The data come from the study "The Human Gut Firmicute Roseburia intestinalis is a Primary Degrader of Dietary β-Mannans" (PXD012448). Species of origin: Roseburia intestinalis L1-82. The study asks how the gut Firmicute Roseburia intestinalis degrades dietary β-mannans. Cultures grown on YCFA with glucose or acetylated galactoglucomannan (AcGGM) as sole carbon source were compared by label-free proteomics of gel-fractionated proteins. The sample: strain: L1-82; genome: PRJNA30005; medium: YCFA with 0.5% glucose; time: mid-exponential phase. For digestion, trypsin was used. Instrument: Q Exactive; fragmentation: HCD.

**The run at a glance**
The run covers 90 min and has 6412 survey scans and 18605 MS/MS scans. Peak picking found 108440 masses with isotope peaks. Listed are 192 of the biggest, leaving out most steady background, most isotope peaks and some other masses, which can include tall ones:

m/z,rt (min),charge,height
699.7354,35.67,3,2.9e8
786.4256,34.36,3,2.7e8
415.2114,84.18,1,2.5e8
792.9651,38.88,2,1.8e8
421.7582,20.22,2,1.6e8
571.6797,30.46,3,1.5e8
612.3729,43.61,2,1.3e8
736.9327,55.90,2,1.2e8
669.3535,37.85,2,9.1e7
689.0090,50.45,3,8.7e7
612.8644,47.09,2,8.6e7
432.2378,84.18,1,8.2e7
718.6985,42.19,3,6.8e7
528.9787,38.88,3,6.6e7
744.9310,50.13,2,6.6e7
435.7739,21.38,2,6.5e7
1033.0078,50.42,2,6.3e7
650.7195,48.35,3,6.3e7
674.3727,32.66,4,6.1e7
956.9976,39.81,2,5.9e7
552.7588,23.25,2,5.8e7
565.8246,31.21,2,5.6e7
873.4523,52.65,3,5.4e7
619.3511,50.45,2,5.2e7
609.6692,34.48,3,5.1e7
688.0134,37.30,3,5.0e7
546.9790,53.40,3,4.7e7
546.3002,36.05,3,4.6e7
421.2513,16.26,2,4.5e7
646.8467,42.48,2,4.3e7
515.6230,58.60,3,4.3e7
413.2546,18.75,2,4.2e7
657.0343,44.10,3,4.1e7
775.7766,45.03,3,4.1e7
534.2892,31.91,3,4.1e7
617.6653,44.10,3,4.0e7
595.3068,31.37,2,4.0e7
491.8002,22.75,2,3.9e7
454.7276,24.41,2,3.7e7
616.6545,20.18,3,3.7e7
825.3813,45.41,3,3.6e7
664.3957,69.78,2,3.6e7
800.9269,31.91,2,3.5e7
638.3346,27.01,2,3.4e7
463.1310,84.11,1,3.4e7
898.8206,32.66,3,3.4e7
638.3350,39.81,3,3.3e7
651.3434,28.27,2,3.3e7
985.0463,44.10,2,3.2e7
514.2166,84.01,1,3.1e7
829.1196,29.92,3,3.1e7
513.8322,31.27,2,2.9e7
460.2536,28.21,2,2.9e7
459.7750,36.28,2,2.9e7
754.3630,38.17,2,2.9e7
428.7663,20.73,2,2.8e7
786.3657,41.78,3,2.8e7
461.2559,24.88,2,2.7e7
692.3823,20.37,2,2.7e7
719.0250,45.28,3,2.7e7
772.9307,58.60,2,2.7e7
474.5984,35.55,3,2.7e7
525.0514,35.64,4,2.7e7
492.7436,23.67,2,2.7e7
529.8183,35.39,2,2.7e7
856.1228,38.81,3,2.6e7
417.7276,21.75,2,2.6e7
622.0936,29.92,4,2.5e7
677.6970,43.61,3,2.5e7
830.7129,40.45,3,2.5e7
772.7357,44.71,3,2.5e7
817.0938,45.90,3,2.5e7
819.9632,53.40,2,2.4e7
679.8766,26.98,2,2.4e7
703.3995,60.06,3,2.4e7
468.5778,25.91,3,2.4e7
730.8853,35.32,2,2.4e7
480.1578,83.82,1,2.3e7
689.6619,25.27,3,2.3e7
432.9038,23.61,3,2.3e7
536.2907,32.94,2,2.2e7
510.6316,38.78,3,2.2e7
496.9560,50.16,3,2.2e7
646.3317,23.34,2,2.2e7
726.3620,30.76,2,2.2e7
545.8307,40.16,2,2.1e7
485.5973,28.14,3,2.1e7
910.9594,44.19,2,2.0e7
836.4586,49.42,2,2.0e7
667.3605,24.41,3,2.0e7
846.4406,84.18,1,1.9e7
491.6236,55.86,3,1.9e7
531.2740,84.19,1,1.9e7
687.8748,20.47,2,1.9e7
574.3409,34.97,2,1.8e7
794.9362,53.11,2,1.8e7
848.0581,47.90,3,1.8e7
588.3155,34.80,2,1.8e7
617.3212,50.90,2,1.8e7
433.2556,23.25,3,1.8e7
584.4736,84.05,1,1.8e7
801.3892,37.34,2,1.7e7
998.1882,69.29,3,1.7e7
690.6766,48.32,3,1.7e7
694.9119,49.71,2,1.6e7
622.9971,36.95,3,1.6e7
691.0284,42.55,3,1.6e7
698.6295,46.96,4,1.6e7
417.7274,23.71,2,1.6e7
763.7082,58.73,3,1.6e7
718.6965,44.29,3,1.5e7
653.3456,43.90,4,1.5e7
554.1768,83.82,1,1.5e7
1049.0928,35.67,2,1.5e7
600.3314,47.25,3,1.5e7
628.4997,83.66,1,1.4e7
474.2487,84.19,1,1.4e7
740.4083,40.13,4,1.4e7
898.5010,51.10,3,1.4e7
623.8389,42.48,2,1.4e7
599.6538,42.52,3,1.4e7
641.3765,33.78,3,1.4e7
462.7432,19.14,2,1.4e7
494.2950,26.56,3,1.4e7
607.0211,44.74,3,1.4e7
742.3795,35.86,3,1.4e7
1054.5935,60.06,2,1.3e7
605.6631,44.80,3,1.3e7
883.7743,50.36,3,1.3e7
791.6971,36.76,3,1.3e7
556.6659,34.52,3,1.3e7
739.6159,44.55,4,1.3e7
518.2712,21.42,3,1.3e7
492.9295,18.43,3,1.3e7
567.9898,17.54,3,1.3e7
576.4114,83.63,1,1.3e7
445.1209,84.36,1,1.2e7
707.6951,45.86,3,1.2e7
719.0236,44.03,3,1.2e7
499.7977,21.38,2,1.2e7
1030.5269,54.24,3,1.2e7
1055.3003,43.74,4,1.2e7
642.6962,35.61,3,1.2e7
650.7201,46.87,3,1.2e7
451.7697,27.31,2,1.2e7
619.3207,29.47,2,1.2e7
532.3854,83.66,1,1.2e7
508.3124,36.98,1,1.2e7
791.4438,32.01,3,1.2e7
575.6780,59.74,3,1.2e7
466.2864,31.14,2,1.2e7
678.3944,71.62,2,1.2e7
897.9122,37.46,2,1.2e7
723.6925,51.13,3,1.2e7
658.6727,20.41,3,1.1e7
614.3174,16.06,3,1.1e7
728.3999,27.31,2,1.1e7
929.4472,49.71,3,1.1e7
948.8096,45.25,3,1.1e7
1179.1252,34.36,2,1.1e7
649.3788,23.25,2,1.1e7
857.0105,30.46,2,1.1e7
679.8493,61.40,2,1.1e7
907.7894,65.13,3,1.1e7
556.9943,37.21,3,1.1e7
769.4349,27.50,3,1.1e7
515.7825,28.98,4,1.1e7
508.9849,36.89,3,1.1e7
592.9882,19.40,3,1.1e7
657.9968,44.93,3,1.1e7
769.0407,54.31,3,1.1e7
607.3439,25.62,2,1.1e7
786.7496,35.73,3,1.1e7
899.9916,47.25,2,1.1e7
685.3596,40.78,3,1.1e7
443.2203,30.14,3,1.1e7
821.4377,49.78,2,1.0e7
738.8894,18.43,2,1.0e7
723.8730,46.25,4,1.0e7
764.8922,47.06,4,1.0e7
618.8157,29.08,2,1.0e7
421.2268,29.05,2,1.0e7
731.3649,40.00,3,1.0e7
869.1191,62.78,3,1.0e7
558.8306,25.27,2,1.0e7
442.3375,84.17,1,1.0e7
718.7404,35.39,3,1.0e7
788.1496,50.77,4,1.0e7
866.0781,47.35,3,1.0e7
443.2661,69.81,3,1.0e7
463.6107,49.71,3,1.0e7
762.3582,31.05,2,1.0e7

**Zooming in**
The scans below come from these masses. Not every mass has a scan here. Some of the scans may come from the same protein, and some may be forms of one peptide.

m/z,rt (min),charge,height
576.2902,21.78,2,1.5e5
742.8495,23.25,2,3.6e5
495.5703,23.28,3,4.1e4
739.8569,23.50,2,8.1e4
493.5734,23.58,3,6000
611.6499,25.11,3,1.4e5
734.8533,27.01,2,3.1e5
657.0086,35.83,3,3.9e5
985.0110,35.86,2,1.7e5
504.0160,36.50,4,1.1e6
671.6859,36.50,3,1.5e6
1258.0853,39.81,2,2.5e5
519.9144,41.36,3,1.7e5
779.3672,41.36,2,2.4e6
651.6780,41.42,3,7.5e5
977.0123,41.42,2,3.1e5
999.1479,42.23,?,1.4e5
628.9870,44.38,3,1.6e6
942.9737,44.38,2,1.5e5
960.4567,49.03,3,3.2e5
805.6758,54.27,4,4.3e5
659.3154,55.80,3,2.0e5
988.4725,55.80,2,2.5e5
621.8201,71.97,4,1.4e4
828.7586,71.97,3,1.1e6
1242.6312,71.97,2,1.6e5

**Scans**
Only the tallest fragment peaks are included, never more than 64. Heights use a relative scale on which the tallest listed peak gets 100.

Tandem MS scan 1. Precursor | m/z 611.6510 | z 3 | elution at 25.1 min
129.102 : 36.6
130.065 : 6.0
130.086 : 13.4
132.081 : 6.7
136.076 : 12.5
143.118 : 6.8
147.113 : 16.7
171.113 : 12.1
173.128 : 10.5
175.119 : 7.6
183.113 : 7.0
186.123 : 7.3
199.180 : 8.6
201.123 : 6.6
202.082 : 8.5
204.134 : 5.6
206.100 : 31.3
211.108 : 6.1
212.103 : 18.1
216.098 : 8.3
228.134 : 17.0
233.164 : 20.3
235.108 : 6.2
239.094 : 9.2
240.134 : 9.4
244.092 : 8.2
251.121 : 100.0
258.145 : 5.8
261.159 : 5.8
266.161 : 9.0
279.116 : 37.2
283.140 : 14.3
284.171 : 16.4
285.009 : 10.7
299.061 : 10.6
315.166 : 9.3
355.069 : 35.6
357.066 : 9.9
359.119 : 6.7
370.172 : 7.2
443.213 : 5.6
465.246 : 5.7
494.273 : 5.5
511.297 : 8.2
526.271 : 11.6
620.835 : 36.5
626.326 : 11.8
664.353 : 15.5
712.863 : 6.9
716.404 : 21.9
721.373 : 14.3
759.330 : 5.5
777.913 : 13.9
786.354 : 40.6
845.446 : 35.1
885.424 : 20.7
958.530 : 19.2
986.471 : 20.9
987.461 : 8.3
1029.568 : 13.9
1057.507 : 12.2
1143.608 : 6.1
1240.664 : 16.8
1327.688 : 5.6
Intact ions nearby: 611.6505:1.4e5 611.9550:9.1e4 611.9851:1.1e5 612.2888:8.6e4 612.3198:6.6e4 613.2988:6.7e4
Best match: MFINSPNAIEGNRIEK, almost certain, 99%
Protein: Carboxyl transferase domain protein (ROSINTL182_07990, C7GDI9)
Fragment annotation:
147.113 → y(1)
716.404 → y(6)
845.446 → y(7)
958.530 → y(8)
1029.568 → y(9)
1143.608 → y(10)
1240.664 → y(11)
620.835 → y(11)(2+)
1327.688 → y(12)
664.353 → y(12)(2+)
721.373 → y(13)(2+)
777.913 → y(14)(2+)
279.116 → b(2)
129.102 → y(1)-H2O
130.086 → y(1)-NH3
258.145 → y(2)-H2O
712.863 → y(13)-NH3(2+)
786.354 → b(7)-H2O
251.121 → a(2)
202.082 → internal NS
212.103 → internal PN
228.134 → internal IN
233.164 → internal FI-CO
261.159 → internal FI
283.140 → internal PNA
315.166 → internal INS
370.172 → internal SPNA
Another precursor seems to contribute: LGTNEDFATVC[Carbamidomethyl]DNLHK/3 at m/z 611.96, with b(2) 171.113, y(2) 284.171, y(4) 511.297, y(5) 626.326, y(7) 885.424, y(8) 986.471, y(9) 1057.507

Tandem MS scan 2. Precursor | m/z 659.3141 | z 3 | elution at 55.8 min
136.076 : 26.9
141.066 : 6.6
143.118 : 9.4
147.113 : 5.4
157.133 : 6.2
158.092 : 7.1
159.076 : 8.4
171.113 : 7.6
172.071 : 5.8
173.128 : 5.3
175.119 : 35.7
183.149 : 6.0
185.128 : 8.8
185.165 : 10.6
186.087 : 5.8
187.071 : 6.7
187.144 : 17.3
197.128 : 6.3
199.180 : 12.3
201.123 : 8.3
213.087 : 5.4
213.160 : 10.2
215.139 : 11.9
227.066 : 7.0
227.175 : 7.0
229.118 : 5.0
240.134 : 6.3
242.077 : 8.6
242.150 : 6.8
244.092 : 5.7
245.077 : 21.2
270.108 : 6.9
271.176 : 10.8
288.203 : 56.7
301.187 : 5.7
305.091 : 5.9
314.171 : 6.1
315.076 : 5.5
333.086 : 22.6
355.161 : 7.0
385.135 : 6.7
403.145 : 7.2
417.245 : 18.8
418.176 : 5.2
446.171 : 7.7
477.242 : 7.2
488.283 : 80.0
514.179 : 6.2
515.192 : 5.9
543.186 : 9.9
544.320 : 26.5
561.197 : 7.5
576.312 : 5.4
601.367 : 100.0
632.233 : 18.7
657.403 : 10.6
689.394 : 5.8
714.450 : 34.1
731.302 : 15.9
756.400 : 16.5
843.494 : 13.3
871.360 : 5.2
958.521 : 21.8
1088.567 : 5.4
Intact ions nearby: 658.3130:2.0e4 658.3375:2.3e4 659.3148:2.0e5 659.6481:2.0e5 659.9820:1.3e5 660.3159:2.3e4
Best match: N[Deamidated]GC[Carbamidomethyl]IDAVGTEDEIIAEIR, almost certain, 98%
Protein: Carboxyl transferase domain protein (ROSINTL182_07990, C7GDI9)
Fragment annotation:
175.119 → y(1)
288.203 → y(2)
417.245 → y(3)
488.283 → y(4)
601.367 → y(5)
301.187 → y(5)(2+)
714.450 → y(6)
843.494 → y(7)
958.521 → y(8)
333.086 → b(3)
446.171 → b(4)
561.197 → b(5)
632.233 → b(6)
731.302 → b(7)
158.092 → y(1)-NH3
271.176 → y(2)-NH3
315.076 → b(3)-H2O
543.186 → b(5)-H2O
871.360 → b(9)-H2O
305.091 → a(3)
418.176 → a(4)
141.066 → internal GT-H2O
143.118 → internal AV-CO
157.133 → internal IA-CO
159.076 → internal GT
171.113 → internal AV
185.128 → internal IA
187.071 → internal DA
199.180 → internal II-CO
201.123 → internal ID-CO
227.066 → internal ED-H2O
227.175 → internal II
229.118 → internal ID
245.077 → internal ED
314.171 → internal IAE
403.145 → internal GTED

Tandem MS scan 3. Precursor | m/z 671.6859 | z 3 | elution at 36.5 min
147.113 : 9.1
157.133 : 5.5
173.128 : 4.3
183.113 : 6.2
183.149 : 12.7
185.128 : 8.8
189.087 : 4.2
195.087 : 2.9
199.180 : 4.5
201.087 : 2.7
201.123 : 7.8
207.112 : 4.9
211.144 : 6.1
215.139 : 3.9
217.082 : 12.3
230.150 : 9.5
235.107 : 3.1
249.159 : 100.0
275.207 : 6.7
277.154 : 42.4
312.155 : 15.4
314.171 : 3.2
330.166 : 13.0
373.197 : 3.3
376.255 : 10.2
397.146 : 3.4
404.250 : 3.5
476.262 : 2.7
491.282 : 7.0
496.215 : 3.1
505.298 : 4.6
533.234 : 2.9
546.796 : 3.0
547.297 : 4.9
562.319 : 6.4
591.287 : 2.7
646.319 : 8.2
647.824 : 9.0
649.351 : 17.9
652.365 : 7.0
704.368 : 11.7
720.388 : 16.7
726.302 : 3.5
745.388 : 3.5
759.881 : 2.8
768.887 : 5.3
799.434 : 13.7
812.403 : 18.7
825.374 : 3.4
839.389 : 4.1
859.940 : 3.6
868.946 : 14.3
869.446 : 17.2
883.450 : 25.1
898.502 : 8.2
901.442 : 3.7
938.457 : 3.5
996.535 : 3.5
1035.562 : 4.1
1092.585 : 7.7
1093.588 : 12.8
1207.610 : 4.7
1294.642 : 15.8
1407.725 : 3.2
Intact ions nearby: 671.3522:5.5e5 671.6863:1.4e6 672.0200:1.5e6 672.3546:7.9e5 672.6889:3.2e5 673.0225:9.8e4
Best match: YLLSEISDGHVFFETKK, almost certain, 99%
Protein: Carboxyl transferase domain protein (ROSINTL182_07990, C7GDI9)
Fragment annotation:
147.113 → y(1)
275.207 → y(2)
376.255 → y(3)
505.298 → y(4)
652.365 → y(5)
799.434 → y(6)
898.502 → y(7)
1035.562 → y(8)
1092.585 → y(9)
546.796 → y(9)(2+)
1207.610 → y(10)
1294.642 → y(11)
647.824 → y(11)(2+)
1407.725 → y(12)
704.368 → y(12)(2+)
768.887 → y(13)(2+)
812.403 → y(14)(2+)
868.946 → y(15)(2+)
277.154 → b(2)
759.881 → y(13)-H2O(2+)
859.940 → y(15)-H2O(2+)
249.159 → a(2)
173.128 → internal LS-CO
183.113 → internal LS-H2O
189.087 → internal SE-CO
195.087 → internal GH
201.123 → internal LS
217.082 → internal SE
230.150 → internal TK
312.155 → internal LSE-H2O
330.166 → internal LSE
397.146 → internal SDGH
869.446 → y(15)(2+)+i

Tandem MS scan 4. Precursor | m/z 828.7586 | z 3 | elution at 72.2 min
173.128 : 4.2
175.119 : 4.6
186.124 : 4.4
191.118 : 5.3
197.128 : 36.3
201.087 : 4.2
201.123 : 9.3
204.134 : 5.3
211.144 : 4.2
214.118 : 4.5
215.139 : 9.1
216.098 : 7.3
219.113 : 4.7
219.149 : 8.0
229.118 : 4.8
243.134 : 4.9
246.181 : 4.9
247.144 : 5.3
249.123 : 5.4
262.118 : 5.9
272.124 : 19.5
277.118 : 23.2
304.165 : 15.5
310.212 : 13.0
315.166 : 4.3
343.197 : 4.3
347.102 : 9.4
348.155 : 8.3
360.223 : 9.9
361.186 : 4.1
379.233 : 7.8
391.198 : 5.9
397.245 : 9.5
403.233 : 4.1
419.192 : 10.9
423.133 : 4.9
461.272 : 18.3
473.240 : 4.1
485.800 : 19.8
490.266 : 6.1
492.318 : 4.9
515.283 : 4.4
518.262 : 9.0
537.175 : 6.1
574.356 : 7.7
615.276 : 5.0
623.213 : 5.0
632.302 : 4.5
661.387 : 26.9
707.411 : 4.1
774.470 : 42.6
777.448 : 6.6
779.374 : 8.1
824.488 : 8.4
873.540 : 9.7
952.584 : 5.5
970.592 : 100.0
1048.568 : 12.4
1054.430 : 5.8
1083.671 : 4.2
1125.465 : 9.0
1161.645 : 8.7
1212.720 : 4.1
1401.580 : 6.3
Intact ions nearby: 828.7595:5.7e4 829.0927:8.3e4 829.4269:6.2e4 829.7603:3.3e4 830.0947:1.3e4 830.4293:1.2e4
Best match: AAEFVNFC[Carbamidomethyl]DAFEIPVLSLTNVK, almost certain, 99%
Protein: Carboxyl transferase domain protein (ROSINTL182_07990, C7GDI9)
Fragment annotation:
246.181 → y(2)
360.223 → y(3)
461.272 → y(4)
574.356 → y(5)
661.387 → y(6)
774.470 → y(7)
873.540 → y(8)
970.592 → y(9)
485.800 → y(9)(2+)
1083.671 → y(10)
1212.720 → y(11)
272.124 → b(3)
419.192 → b(4)
518.262 → b(5)
632.302 → b(6)
779.374 → b(7)
1054.430 → b(9)
1125.465 → b(10)
1401.580 → b(12)
343.197 → y(3)-NH3
952.584 → y(9)-H2O
615.276 → b(6)-NH3
391.198 → a(4)
490.266 → a(5)
173.128 → internal LS-CO
186.124 → internal VN-CO
191.118 → internal AF-CO
197.128 → internal PV
201.087 → internal AE
201.123 → internal LS
211.144 → internal IP
214.118 → internal VN
215.139 → internal LT
216.098 → internal TN
219.113 → internal AF
219.149 → internal FV-CO
243.134 → internal EI
247.144 → internal FV
249.123 → internal EF-CO
262.118 → internal NF
277.118 → internal EF
310.212 → internal IPV
315.166 → internal TNV
347.102 → internal C[Carbamidomethyl]DA
348.155 → internal AEF
361.186 → internal FVN
397.245 → internal PVLS
423.133 → internal FC[Carbamidomethyl]D
537.175 → internal NFC[Carbamidomethyl]D

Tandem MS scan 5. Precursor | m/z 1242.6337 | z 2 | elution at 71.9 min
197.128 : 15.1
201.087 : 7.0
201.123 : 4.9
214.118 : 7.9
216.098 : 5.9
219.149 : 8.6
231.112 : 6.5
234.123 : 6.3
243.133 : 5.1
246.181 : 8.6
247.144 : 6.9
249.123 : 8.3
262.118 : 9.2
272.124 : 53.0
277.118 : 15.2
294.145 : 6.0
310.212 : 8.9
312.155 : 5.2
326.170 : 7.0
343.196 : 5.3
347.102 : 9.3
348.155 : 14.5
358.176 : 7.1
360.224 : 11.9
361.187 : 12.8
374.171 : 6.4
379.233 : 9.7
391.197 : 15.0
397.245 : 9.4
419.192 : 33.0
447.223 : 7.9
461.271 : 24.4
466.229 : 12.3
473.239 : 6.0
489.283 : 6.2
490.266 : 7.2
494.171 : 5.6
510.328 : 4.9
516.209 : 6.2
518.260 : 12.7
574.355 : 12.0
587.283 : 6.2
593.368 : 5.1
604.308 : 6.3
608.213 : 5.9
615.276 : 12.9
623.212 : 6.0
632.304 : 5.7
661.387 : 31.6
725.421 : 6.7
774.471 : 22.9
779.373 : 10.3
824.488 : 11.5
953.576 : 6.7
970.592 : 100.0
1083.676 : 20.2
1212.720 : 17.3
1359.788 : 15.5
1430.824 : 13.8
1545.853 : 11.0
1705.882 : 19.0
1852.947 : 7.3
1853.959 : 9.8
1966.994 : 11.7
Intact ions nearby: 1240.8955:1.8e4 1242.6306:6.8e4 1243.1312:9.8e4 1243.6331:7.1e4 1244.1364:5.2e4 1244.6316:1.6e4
Same neutral mass as scan 4, at another charge and at about the same time. The peaks in common include that scan's y(3), y(4), y(5), y(6), y(7), y(9), y(10) and y(11).
Best match: AAEFVNFC[Carbamidomethyl]DAFEIPVLSLTNVK, almost certain, 99%
Protein: Carboxyl transferase domain protein (ROSINTL182_07990, C7GDI9)
Fragment annotation:
246.181 → y(2)
360.224 → y(3)
461.271 → y(4)
574.355 → y(5)
661.387 → y(6)
774.471 → y(7)
970.592 → y(9)
1083.676 → y(10)
1212.720 → y(11)
1359.788 → y(12)
1430.824 → y(13)
1545.853 → y(14)
1705.882 → y(15)
1852.947 → y(16)
1966.994 → y(17)
272.124 → b(3)
419.192 → b(4)
518.260 → b(5)
632.304 → b(6)
779.373 → b(7)
343.196 → y(3)-NH3
615.276 → b(6)-NH3
391.197 → a(4)
490.266 → a(5)
604.308 → a(6)
197.128 → internal PV
201.087 → internal AE
201.123 → internal LS
214.118 → internal VN
216.098 → internal TN
219.149 → internal FV-CO
234.123 → internal NF-CO
243.133 → internal EI
247.144 → internal FV
249.123 → internal EF-CO
262.118 → internal NF
277.118 → internal EF
310.212 → internal IPV
347.102 → internal C[Carbamidomethyl]DA
348.155 → internal AEF
361.187 → internal FVN
397.245 → internal PVLS
447.223 → internal AEFV
494.171 → internal FC[Carbamidomethyl]DA
510.328 → internal PVLSL
1853.959 → y(16)+i

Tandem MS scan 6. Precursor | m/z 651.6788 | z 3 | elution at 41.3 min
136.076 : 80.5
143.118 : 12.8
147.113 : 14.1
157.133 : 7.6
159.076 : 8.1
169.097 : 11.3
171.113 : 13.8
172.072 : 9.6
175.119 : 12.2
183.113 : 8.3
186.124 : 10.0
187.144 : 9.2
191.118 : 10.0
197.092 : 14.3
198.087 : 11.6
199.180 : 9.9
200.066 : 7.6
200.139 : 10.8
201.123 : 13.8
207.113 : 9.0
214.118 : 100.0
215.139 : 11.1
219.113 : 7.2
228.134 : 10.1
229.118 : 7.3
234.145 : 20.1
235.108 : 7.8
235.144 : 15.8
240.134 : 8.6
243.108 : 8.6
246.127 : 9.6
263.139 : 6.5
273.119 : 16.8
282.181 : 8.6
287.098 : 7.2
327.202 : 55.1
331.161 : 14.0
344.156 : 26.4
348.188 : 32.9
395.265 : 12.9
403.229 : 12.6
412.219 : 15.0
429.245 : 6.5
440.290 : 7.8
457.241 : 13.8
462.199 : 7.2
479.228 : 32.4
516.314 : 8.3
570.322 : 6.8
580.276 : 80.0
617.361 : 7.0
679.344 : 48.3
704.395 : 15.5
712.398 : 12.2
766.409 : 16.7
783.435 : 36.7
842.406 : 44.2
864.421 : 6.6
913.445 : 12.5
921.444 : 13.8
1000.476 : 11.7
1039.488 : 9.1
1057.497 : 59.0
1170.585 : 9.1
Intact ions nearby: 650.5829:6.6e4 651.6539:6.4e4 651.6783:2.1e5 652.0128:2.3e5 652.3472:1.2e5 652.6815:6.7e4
Best match: VNLITGNAIGSAYVTMNSK, almost certain, 99%
Protein: Carboxyl transferase domain protein (ROSINTL182_07990, C7GDI9)
Fragment annotation:
147.113 → y(1)
234.145 → y(2)
348.188 → y(3)
479.228 → y(4)
580.276 → y(5)
679.344 → y(6)
842.406 → y(7)
913.445 → y(8)
1000.476 → y(9)
1057.497 → y(10)
1170.585 → y(11)
214.118 → b(2)
327.202 → b(3)
440.290 → b(4)
712.398 → b(7)
783.435 → b(8)
331.161 → y(3)-NH3
462.199 → y(4)-NH3
1039.488 → y(10)-H2O
197.092 → b(2)-NH3
766.409 → b(8)-NH3
186.124 → a(2)
159.076 → internal TG
172.072 → internal GN
183.113 → internal VT-H2O
187.144 → internal IT-CO
200.139 → internal NL-CO
201.123 → internal VT
207.113 → internal AY-CO
215.139 → internal IT
228.134 → internal NL
235.108 → internal AY
235.144 → internal YV-CO
243.108 → internal GNA
263.139 → internal YV
273.119 → internal TGN
344.156 → internal TGNA
136.076 → Imm-Y
Another precursor seems to contribute: GLATLC[Carbamidomethyl]IGGGMGC[Carbamidomethyl]STIVER/3 at m/z 651.32, with b(2) 171.113, y(1) 175.119, y(3) 403.229, y(4) 516.314, y(5) 617.361, y(6) 704.395, y(7) 864.421, y(8) 921.444

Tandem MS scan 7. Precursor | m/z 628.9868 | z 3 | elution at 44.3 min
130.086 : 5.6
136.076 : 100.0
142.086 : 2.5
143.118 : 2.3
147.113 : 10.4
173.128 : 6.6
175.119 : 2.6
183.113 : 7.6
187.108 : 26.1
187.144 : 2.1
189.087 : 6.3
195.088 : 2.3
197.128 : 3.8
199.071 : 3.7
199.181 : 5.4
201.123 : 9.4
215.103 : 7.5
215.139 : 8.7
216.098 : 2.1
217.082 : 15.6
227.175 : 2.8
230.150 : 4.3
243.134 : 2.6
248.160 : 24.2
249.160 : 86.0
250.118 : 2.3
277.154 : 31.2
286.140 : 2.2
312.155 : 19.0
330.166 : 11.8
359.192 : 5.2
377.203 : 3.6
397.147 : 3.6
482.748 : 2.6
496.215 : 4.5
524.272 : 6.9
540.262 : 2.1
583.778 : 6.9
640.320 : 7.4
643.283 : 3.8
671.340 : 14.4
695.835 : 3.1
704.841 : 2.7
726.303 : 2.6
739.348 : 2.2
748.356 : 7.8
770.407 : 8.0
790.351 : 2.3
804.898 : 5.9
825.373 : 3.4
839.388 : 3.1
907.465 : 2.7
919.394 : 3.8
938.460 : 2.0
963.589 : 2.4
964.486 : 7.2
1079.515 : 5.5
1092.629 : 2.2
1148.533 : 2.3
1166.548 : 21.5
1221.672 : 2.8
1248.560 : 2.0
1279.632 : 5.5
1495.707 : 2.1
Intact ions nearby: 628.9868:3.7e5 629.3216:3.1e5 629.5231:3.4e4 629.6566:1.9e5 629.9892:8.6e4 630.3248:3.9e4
Relative to scan 3, this peptide measures about 128.10 Da lighter. Shared peaks include that scan's b(2) and y(1). Shifted by that mass: that scan's y(3) to 248.160 (y(2) here), y(4) to 377.203 (y(3) here), y(5) to 524.272 (y(4) here), y(6) to 671.340 (y(5) here), y(7) to 770.407 (y(6) here).
Best match: YLLSEISDGHVFFETK, almost certain, 99%
Protein: Carboxyl transferase domain protein (ROSINTL182_07990, C7GDI9)
Fragment annotation:
147.113 → y(1)
248.160 → y(2)
377.203 → y(3)
524.272 → y(4)
671.340 → y(5)
770.407 → y(6)
907.465 → y(7)
964.486 → y(8)
482.748 → y(8)(2+)
1079.515 → y(9)
540.262 → y(9)(2+)
1166.548 → y(10)
583.778 → y(10)(2+)
1279.632 → y(11)
640.320 → y(11)(2+)
704.841 → y(12)(2+)
1495.707 → y(13)
748.356 → y(13)(2+)
804.898 → y(14)(2+)
277.154 → b(2)
130.086 → y(1)-NH3
230.150 → y(2)-H2O
359.192 → y(3)-H2O
1148.533 → y(10)-H2O
695.835 → y(12)-H2O(2+)
739.348 → y(13)-H2O(2+)
249.160 → a(2)
173.128 → internal LS-CO
183.113 → internal LS-H2O
189.087 → internal SE-CO
195.088 → internal GH
199.071 → internal SE-H2O
199.181 → internal LL-CO
201.123 → internal LS
215.139 → internal EI-CO
217.082 → internal SE
227.175 → internal LL
243.134 → internal EI
312.155 → internal LSE-H2O
330.166 → internal LSE
397.147 → internal SDGH
136.076 → Imm-Y

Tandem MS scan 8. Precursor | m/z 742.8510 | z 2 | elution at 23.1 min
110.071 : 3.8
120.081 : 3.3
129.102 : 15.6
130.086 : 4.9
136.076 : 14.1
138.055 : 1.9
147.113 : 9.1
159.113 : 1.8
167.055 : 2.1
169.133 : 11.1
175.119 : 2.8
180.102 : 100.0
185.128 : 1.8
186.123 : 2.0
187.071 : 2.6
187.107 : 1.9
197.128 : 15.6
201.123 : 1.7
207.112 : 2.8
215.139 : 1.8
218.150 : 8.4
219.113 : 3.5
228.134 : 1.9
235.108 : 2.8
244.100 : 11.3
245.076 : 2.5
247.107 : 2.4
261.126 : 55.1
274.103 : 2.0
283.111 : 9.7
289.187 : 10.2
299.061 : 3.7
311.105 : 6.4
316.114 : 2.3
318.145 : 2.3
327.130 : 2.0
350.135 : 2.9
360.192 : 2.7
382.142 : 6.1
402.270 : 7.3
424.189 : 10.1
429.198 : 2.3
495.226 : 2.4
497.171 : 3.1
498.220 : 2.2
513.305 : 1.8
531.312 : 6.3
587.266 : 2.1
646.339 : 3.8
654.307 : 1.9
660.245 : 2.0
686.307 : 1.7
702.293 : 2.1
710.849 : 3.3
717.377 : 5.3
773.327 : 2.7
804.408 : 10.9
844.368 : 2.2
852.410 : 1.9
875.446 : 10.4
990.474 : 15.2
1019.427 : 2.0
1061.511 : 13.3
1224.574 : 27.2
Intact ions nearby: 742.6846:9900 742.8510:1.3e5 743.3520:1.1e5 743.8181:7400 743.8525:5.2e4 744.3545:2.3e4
Best match: IM[Oxidation]YADASADELAAK, almost certain, 99%
Protein: Carboxyl transferase domain protein (ROSINTL182_07990, C7GDI9)
Fragment annotation:
147.113 → y(1)
218.150 → y(2)
289.187 → y(3)
402.270 → y(4)
531.312 → y(5)
646.339 → y(6)
717.377 → y(7)
804.408 → y(8)
875.446 → y(9)
990.474 → y(10)
1061.511 → y(11)
1224.574 → y(12)
686.307 → y(13)(2+)
261.126 → b(2)
424.189 → b(3)
495.226 → b(4)
129.102 → y(1)-H2O
130.086 → y(1)-NH3
201.123 → y(2)-NH3
513.305 → y(5)-H2O
654.307 → y(13)-CH4SO(2+)
197.128 → b(2)-CH4SO
360.192 → b(3)-CH4SO
1019.427 → b(10)-CH4SO
710.849 → prec-CH4SO(2+)
185.128 → internal LA
187.071 → internal AD
207.112 → internal YA-CO
235.108 → internal YA
245.076 → internal DE
274.103 → internal DAS
283.111 → internal M[Oxidation]Y-CO
311.105 → internal M[Oxidation]Y
316.114 → internal ADE
350.135 → internal YAD
382.142 → internal M[Oxidation]YA
429.198 → internal ADEL
497.171 → internal M[Oxidation]YAD
136.076 → Imm-Y

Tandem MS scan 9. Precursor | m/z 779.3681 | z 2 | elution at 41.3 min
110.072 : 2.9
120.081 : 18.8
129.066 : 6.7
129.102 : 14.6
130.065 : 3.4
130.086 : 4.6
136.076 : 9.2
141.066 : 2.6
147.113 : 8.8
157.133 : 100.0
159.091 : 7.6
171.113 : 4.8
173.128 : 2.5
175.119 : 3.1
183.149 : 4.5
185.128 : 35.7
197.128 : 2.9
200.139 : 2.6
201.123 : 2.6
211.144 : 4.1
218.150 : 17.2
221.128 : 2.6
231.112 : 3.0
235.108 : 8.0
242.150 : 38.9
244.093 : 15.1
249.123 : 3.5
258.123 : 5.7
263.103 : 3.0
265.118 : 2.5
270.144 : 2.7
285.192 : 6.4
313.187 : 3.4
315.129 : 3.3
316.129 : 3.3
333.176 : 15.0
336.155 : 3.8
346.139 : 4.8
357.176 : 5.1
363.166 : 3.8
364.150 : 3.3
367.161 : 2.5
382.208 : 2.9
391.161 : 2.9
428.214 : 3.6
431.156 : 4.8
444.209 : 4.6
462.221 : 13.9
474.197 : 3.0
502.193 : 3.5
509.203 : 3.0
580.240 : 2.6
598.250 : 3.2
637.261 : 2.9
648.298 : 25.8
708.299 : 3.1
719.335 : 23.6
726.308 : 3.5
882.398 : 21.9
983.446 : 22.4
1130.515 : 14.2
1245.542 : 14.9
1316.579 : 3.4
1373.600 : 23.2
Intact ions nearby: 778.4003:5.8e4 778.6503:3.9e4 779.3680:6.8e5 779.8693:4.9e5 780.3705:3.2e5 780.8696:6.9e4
Best match: AIGADFTYAWEDAK, almost certain, 99%
Protein: Carboxyl transferase domain protein (ROSINTL182_07990, C7GDI9)
Fragment annotation:
147.113 → y(1)
218.150 → y(2)
333.176 → y(3)
462.221 → y(4)
648.298 → y(5)
719.335 → y(6)
882.398 → y(7)
983.446 → y(8)
1130.515 → y(9)
1245.542 → y(10)
1316.579 → y(11)
1373.600 → y(12)
185.128 → b(2)
242.150 → b(3)
313.187 → b(4)
428.214 → b(5)
129.102 → y(1)-H2O
130.086 → y(1)-NH3
200.139 → y(2)-H2O
201.123 → y(2)-NH3
444.209 → y(4)-H2O
157.133 → a(2)
285.192 → a(4)
129.066 → internal GA
171.113 → internal IG
221.128 → internal FT-CO
231.112 → internal FT-H2O
235.108 → internal YA
244.093 → internal GAD
249.123 → internal FT
258.123 → internal AW
263.103 → internal DF
265.118 → internal TY
316.129 → internal WE
336.155 → internal TYA
346.139 → internal DFT-H2O
357.176 → internal IGAD
364.150 → internal DFT
391.161 → internal GADF
431.156 → internal WED
502.193 → internal AWED
120.081 → Imm-F
136.076 → Imm-Y
159.091 → Imm-W

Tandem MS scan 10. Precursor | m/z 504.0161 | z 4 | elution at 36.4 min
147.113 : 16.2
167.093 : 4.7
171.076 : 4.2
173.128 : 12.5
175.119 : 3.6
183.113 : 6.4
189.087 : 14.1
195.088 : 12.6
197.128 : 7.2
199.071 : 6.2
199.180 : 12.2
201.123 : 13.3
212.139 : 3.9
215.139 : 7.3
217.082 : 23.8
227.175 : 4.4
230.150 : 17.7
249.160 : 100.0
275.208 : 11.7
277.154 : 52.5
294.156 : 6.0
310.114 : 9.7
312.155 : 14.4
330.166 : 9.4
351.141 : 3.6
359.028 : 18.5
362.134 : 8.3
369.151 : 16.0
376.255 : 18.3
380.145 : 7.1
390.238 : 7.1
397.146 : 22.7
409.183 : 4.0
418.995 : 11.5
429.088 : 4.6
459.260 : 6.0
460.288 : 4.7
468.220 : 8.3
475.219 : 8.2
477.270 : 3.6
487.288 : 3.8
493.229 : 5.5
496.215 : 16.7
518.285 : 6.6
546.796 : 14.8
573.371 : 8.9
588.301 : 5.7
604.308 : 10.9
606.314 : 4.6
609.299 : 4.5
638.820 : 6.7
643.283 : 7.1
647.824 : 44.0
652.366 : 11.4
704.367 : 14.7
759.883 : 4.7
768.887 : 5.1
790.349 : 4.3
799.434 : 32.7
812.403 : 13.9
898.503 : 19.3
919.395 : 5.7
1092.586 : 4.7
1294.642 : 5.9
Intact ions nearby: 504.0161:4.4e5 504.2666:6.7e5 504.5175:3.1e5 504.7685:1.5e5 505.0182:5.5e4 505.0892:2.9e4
Same neutral mass as scan 3, in a different charge state and at about the same time. Shared peaks include scan 3's y(7), y(9), y(9)(2+), y(11), y(11)(2+), y(12)(2+), y(13)(2+) and y(14)(2+).
Best match: YLLSEISDGHVFFETKK, almost certain, 99%
Protein: Carboxyl transferase domain protein (ROSINTL182_07990, C7GDI9)
Fragment annotation:
147.113 → y(1)
275.208 → y(2)
376.255 → y(3)
652.366 → y(5)
799.434 → y(6)
898.503 → y(7)
518.285 → y(8)(2+)
1092.586 → y(9)
546.796 → y(9)(2+)
604.308 → y(10)(2+)
1294.642 → y(11)
647.824 → y(11)(2+)
704.367 → y(12)(2+)
768.887 → y(13)(2+)
812.403 → y(14)(2+)
277.154 → b(2)
390.238 → b(3)
477.270 → b(4)
606.314 → b(5)
487.288 → y(4)-H2O
638.820 → y(11)-H2O(2+)
759.883 → y(13)-H2O(2+)
459.260 → b(4)-H2O
588.301 → b(5)-H2O
249.160 → a(2)
167.093 → internal GH-CO
173.128 → internal LS-CO
183.113 → internal LS-H2O
189.087 → internal SE-CO
195.088 → internal GH
199.071 → internal SE-H2O
199.180 → internal LL-CO
201.123 → internal LS
212.139 → internal TK-H2O
217.082 → internal SE
227.175 → internal LL
230.150 → internal TK
294.156 → internal GHV
310.114 → internal DGH
312.155 → internal LSE-H2O
330.166 → internal LSE
397.146 → internal SDGH
409.183 → internal DGHV

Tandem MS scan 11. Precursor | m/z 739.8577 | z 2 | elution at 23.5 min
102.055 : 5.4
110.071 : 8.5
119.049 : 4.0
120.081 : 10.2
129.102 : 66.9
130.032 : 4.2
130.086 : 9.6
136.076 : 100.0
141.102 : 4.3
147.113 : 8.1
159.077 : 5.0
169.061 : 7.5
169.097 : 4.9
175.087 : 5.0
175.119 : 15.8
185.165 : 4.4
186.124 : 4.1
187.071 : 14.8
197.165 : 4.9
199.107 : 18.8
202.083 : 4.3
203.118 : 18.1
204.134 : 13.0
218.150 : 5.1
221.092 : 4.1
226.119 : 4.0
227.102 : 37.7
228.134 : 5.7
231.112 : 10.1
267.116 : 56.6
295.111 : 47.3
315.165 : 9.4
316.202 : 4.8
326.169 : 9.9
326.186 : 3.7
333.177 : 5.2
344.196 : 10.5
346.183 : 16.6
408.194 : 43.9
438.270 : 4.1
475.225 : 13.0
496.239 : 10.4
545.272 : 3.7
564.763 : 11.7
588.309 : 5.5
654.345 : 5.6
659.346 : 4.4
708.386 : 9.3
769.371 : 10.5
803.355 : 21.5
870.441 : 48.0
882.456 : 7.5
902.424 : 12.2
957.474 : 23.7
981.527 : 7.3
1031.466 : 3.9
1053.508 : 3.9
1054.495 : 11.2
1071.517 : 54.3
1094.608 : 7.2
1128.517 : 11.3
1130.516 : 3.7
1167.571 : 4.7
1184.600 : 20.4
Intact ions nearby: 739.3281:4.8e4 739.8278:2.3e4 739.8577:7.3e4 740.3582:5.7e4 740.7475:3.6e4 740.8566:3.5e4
Best match: M[Oxidation]FINSPNAIEGNR, almost certain, 99%
Protein: Carboxyl transferase domain protein (ROSINTL182_07990, C7GDI9)
Fragment annotation:
175.119 → y(1)
346.183 → y(3)
475.225 → y(4)
588.309 → y(5)
659.346 → y(6)
870.441 → y(8)
957.474 → y(9)
1071.517 → y(10)
1184.600 → y(11)
295.111 → b(2)
408.194 → b(3)
1053.508 → y(10)-H2O
1054.495 → y(10)-NH3
1167.571 → y(11)-NH3
231.112 → b(2)-CH4SO
344.196 → b(3)-CH4SO
545.272 → b(5)-CH4SO
267.116 → a(2)
159.077 → internal EG-CO
169.061 → internal EG-H2O
187.071 → internal EG
202.083 → internal NS
228.134 → internal IN
315.165 → internal INS
102.055 → Imm-E
120.081 → Imm-F

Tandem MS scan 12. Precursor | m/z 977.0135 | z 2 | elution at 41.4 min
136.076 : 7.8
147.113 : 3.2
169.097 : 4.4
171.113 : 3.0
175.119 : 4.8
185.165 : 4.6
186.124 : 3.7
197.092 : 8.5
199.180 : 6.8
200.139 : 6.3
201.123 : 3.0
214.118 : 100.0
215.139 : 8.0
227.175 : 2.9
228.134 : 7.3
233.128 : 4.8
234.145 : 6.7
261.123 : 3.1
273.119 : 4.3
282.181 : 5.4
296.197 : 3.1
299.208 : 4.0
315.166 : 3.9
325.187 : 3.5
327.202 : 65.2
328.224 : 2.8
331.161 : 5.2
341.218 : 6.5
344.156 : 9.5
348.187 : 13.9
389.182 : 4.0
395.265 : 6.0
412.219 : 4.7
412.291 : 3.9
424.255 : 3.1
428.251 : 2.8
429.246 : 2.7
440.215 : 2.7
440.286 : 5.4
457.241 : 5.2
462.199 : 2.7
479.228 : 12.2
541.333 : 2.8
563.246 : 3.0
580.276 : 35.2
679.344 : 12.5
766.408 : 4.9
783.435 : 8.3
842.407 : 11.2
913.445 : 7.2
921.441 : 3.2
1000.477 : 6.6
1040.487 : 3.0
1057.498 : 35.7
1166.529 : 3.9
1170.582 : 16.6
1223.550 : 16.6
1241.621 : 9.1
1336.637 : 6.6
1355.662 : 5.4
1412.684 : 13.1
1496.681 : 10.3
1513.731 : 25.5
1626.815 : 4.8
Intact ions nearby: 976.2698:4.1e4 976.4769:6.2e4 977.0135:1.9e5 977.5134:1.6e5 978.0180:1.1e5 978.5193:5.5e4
The same neutral mass as scan 6, in a different charge state and at about the same time. Recurring here: scan 6's y(4), y(5), y(6), y(7), y(8), y(9), y(10) and y(11).
Best match: VNLITGNAIGSAYVTMNSK, almost certain, 99%
Protein: Carboxyl transferase domain protein (ROSINTL182_07990, C7GDI9)
Fragment annotation:
147.113 → y(1)
234.145 → y(2)
348.187 → y(3)
479.228 → y(4)
580.276 → y(5)
679.344 → y(6)
842.407 → y(7)
913.445 → y(8)
1000.477 → y(9)
1057.498 → y(10)
1170.582 → y(11)
1241.621 → y(12)
1355.662 → y(13)
1412.684 → y(14)
1513.731 → y(15)
1626.815 → y(16)
214.118 → b(2)
327.202 → b(3)
440.286 → b(4)
541.333 → b(5)
783.435 → b(8)
331.161 → y(3)-NH3
462.199 → y(4)-NH3
563.246 → y(5)-NH3
197.092 → b(2)-NH3
766.408 → b(8)-NH3
186.124 → a(2)
299.208 → a(3)
412.291 → a(4)
199.180 → internal LI-CO
200.139 → internal NL-CO
201.123 → internal VT
215.139 → internal IT
227.175 → internal LI
228.134 → internal NL
273.119 → internal TGN
328.224 → internal LIT
341.218 → internal NLI
344.156 → internal TGNA
136.076 → Imm-Y
Another precursor seems to contribute: GLATLC[Carbamidomethyl]IGGGMGC[Carbamidomethyl]STIVER/2 at m/z 976.48, with b(2) 171.113, y(1) 175.119, y(8) 921.441, y(11) 1166.529, y(12) 1223.550, y(13) 1336.637

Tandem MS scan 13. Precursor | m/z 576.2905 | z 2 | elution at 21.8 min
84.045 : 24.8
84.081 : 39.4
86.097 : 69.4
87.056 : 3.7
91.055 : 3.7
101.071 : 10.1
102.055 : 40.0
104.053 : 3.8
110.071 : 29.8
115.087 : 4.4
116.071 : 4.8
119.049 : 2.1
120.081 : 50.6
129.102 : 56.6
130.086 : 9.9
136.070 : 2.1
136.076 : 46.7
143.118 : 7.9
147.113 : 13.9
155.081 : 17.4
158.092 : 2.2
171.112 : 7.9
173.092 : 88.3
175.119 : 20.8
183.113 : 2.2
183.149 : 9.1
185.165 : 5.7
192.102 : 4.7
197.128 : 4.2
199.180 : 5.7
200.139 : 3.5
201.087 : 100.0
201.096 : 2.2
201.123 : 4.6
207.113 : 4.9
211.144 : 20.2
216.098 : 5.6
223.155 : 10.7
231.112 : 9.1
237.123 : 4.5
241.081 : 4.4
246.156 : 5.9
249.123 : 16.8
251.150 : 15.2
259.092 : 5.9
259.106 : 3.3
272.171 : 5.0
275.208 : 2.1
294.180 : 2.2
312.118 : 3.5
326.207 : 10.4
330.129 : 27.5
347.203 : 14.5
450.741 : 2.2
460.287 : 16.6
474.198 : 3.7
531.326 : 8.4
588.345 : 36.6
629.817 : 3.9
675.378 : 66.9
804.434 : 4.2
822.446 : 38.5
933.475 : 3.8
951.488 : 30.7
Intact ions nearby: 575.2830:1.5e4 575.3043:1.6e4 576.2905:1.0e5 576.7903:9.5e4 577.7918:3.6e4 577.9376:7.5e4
Best match: AEEFSGALTAR, almost certain, 99%
Protein: Carboxyl transferase domain protein (ROSINTL182_07990, C7GDI9)
Fragment annotation:
175.119 → y(1)
246.156 → y(2)
347.203 → y(3)
460.287 → y(4)
531.326 → y(5)
588.345 → y(6)
675.378 → y(7)
822.446 → y(8)
951.488 → y(9)
201.087 → b(2)
330.129 → b(3)
158.092 → y(1)-NH3
804.434 → y(8)-H2O
933.475 → y(9)-H2O
312.118 → b(3)-H2O
173.092 → a(2)
216.098 → internal SGA
241.081 → internal EE-H2O
259.092 → internal EE
84.045 → Imm-E-H2O
86.097 → Imm-L/I
102.055 → Imm-E
120.081 → Imm-F

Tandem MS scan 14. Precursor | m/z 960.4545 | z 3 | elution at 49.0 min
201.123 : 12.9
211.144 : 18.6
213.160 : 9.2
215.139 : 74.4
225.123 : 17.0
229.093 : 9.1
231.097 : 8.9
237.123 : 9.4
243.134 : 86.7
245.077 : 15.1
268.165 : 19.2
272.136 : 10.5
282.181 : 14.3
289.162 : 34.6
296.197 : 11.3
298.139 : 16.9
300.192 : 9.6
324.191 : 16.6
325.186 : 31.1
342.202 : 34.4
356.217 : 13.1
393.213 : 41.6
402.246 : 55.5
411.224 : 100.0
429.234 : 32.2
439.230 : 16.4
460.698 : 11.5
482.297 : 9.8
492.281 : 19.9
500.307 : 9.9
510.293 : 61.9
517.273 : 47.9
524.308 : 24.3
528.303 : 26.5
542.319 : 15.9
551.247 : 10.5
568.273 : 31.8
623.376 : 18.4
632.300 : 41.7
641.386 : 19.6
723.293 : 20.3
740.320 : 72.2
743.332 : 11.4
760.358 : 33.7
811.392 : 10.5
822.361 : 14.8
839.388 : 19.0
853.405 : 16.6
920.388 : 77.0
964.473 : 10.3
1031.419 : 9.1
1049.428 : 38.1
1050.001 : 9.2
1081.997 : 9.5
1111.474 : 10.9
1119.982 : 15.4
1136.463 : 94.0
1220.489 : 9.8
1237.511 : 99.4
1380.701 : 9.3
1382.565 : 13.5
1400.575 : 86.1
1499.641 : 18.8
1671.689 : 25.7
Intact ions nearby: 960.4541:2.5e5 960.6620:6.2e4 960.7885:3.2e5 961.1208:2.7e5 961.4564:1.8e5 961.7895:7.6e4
Best match: ELVSVLPLNNEGDVYTSEC[Carbamidomethyl]QDDLNR, almost certain, 99%
Protein: Carboxyl transferase domain protein (ROSINTL182_07990, C7GDI9)
Fragment annotation:
289.162 → y(2)
402.246 → y(3)
517.273 → y(4)
632.300 → y(5)
760.358 → y(6)
920.388 → y(7)
460.698 → y(7)(2+)
1049.428 → y(8)
1136.463 → y(9)
1237.511 → y(10)
1400.575 → y(11)
1499.641 → y(12)
1671.689 → y(14)
1119.982 → y(19)(2+)
243.134 → b(2)
342.202 → b(3)
429.234 → b(4)
528.303 → b(5)
641.386 → b(6)
1380.701 → b(13)
272.136 → y(2)-NH3
743.332 → y(6)-NH3
1031.419 → y(8)-H2O
1220.489 → y(10)-NH3
1382.565 → y(11)-H2O
1111.474 → y(19)-NH3(2+)
225.123 → b(2)-H2O
324.191 → b(3)-H2O
411.224 → b(4)-H2O
510.293 → b(5)-H2O
623.376 → b(6)-H2O
215.139 → a(2)
500.307 → a(5)
211.144 → internal LP
213.160 → internal LV
229.093 → internal NN
282.181 → internal LVS-H2O
300.192 → internal LVS
325.186 → internal PLN
439.230 → internal PLNN
568.273 → internal PLNNE

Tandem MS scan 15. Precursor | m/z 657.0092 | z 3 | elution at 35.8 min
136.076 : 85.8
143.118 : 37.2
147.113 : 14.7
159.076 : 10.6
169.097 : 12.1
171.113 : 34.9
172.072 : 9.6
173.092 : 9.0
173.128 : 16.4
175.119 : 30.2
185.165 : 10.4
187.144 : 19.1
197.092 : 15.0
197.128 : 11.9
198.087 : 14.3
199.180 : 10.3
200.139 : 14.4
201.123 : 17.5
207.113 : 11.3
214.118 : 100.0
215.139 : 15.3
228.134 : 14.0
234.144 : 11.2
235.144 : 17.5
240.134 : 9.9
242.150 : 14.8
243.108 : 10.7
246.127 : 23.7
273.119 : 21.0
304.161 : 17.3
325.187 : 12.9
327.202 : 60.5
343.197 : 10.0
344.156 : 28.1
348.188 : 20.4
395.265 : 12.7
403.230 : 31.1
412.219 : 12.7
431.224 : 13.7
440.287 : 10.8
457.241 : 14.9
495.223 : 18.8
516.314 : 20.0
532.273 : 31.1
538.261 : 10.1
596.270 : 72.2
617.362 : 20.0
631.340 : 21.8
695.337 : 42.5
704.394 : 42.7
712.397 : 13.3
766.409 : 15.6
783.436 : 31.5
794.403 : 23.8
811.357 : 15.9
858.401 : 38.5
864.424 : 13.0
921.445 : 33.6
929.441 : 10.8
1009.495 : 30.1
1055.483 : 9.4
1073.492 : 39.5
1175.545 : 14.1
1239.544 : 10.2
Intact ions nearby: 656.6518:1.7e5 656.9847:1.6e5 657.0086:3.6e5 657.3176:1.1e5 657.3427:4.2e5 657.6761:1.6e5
Against scan 6, the neutral mass is about 15.99 Da heavier. Recurring here: that scan's b(2), b(3), b(4), b(7), b(8), y(1), y(2) and y(3). Shifted by that mass: scan 6's y(4) to 495.223, y(5) to 596.270, y(6) to 695.337, y(7) to 858.401, y(8) to 929.441.
Best match: VNLITGNAIGSAYVTM[Oxidation]NSK, almost certain, 99%
Protein: Carboxyl transferase domain protein (ROSINTL182_07990, C7GDI9)
Fragment annotation:
147.113 → y(1)
234.144 → y(2)
348.188 → y(3)
495.223 → y(4)
596.270 → y(5)
695.337 → y(6)
858.401 → y(7)
929.441 → y(8)
1073.492 → y(10)
214.118 → b(2)
327.202 → b(3)
440.287 → b(4)
712.397 → b(7)
783.436 → b(8)
431.224 → y(4)-CH4SO
532.273 → y(5)-CH4SO
631.340 → y(6)-CH4SO
794.403 → y(7)-CH4SO
1009.495 → y(10)-CH4SO
1055.483 → y(10)-H2O
197.092 → b(2)-NH3
766.409 → b(8)-NH3
159.076 → internal TG
172.072 → internal GN
173.128 → internal VT-CO
187.144 → internal IT-CO
197.128 → internal IT-H2O
200.139 → internal NL-CO
201.123 → internal VT
215.139 → internal IT
228.134 → internal NL
243.108 → internal GNA
273.119 → internal TGN
344.156 → internal TGNA
136.076 → Imm-Y
Another precursor seems to contribute: GLATLC[Carbamidomethyl]IGGGM[Oxidation]GC[Carbamidomethyl]STIVER/3 at m/z 656.65, with b(2) 171.113, y(1) 175.119, b(3) 242.150, y(2) 304.161, b(4) 343.197, y(3) 403.230, y(4) 516.314, y(5) 617.362, y(6) 704.394, y(7) 864.424, y(8) 921.445, y(12) 1239.544

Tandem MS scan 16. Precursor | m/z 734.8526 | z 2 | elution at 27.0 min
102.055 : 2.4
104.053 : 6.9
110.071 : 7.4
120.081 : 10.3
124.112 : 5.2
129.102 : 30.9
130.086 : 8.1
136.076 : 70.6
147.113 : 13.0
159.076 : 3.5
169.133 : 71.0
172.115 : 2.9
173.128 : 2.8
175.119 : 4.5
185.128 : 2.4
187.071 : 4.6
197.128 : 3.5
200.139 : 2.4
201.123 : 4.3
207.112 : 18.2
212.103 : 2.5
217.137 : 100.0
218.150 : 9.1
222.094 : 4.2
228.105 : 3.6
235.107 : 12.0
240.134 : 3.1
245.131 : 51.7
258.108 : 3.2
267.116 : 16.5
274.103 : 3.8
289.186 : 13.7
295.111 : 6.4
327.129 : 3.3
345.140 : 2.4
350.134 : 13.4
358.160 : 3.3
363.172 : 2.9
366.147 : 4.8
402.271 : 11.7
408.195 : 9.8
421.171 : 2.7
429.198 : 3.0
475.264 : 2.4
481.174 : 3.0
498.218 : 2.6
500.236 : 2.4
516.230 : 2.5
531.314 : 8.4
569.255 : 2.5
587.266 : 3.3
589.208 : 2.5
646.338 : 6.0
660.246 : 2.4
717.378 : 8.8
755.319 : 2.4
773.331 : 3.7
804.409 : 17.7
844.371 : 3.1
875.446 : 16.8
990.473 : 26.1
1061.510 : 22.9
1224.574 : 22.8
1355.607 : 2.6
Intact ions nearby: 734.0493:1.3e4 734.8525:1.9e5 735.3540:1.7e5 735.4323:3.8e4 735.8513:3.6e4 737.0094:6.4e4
Relative to scan 8, this peptide measures about 16.00 Da lighter. Recurring here: that scan's y(5), y(6), y(7), y(8), y(9), y(10), y(11) and y(12). Shifted by that mass: scan 8's b(2) to 245.131, b(3) to 408.195.
Best match: IMYADASADELAAK, almost certain, 99%
Protein: Carboxyl transferase domain protein (ROSINTL182_07990, C7GDI9)
Fragment annotation:
147.113 → y(1)
218.150 → y(2)
289.186 → y(3)
402.271 → y(4)
531.314 → y(5)
646.338 → y(6)
717.378 → y(7)
804.409 → y(8)
875.446 → y(9)
990.473 → y(10)
1061.510 → y(11)
1224.574 → y(12)
1355.607 → y(13)
245.131 → b(2)
408.195 → b(3)
129.102 → y(1)-H2O
130.086 → y(1)-NH3
200.139 → y(2)-H2O
201.123 → y(2)-NH3
217.137 → a(2)
159.076 → internal AS
185.128 → internal LA
187.071 → internal AD
207.112 → internal YA-CO
235.107 → internal YA
258.108 → internal ADA
267.116 → internal MY-CO
274.103 → internal DAS
295.111 → internal MY
345.140 → internal ADAS
350.134 → internal YAD
358.160 → internal DEL
366.147 → internal MYA
421.171 → internal YADA
429.198 → internal ADEL
481.174 → internal MYAD
102.055 → Imm-E
104.053 → Imm-M
136.076 → Imm-Y

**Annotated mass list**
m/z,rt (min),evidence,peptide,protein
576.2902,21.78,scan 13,AEEFSGALTAR,Carboxyl transferase domain protein (C7GDI9)
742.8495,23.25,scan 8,IM[Oxidation]YADASADELAAK,Carboxyl transferase domain protein (C7GDI9)
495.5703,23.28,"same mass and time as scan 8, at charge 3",IM[Oxidation]YADASADELAAK,Carboxyl transferase domain protein (C7GDI9)
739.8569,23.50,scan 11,M[Oxidation]FINSPNAIEGNR,Carboxyl transferase domain protein (C7GDI9)
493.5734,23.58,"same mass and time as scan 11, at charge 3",M[Oxidation]FINSPNAIEGNR,Carboxyl transferase domain protein (C7GDI9)
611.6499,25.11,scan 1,MFINSPNAIEGNRIEK,Carboxyl transferase domain protein (C7GDI9)
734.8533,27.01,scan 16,IMYADASADELAAK,Carboxyl transferase domain protein (C7GDI9)
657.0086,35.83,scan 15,VNLITGNAIGSAYVTM[Oxidation]NSK,Carboxyl transferase domain protein (C7GDI9)
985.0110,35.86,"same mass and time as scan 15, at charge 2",VNLITGNAIGSAYVTM[Oxidation]NSK,Carboxyl transferase domain protein (C7GDI9)
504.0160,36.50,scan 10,YLLSEISDGHVFFETKK,Carboxyl transferase domain protein (C7GDI9)
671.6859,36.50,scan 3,YLLSEISDGHVFFETKK,Carboxyl transferase domain protein (C7GDI9)
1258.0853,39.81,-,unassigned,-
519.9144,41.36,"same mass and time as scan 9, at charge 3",AIGADFTYAWEDAK,Carboxyl transferase domain protein (C7GDI9)
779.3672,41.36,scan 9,AIGADFTYAWEDAK,Carboxyl transferase domain protein (C7GDI9)
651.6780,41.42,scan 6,VNLITGNAIGSAYVTMNSK,Carboxyl transferase domain protein (C7GDI9)
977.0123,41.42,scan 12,VNLITGNAIGSAYVTMNSK,Carboxyl transferase domain protein (C7GDI9)
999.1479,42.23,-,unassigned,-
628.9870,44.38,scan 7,YLLSEISDGHVFFETK,Carboxyl transferase domain protein (C7GDI9)
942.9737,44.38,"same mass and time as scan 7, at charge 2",YLLSEISDGHVFFETK,Carboxyl transferase domain protein (C7GDI9)
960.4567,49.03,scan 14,ELVSVLPLNNEGDVYTSEC[Carbamidomethyl]QDDLNR,Carboxyl transferase domain protein (C7GDI9)
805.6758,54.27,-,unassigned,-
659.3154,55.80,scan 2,N[Deamidated]GC[Carbamidomethyl]IDAVGTEDEIIAEIR,Carboxyl transferase domain protein (C7GDI9)
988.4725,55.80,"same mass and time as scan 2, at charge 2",N[Deamidated]GC[Carbamidomethyl]IDAVGTEDEIIAEIR,Carboxyl transferase domain protein (C7GDI9)
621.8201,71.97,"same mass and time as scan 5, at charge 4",AAEFVNFC[Carbamidomethyl]DAFEIPVLSLTNVK,Carboxyl transferase domain protein (C7GDI9)
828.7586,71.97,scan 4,AAEFVNFC[Carbamidomethyl]DAFEIPVLSLTNVK,Carboxyl transferase domain protein (C7GDI9)
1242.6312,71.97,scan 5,AAEFVNFC[Carbamidomethyl]DAFEIPVLSLTNVK,Carboxyl transferase domain protein (C7GDI9)

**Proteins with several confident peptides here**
- Scans 1, 2, 3, 4, 5, 6, 7, 8, 9, 10, 11, 12, 13, 14, 15 and 16: 11 peptides of Carboxyl transferase domain protein (ROSINTL182_07990, C7GDI9). These scans cover residues 181-196, 209-251, 265-281, 316-326, 331-352, 383-415 and 427-440 of its 495 residues.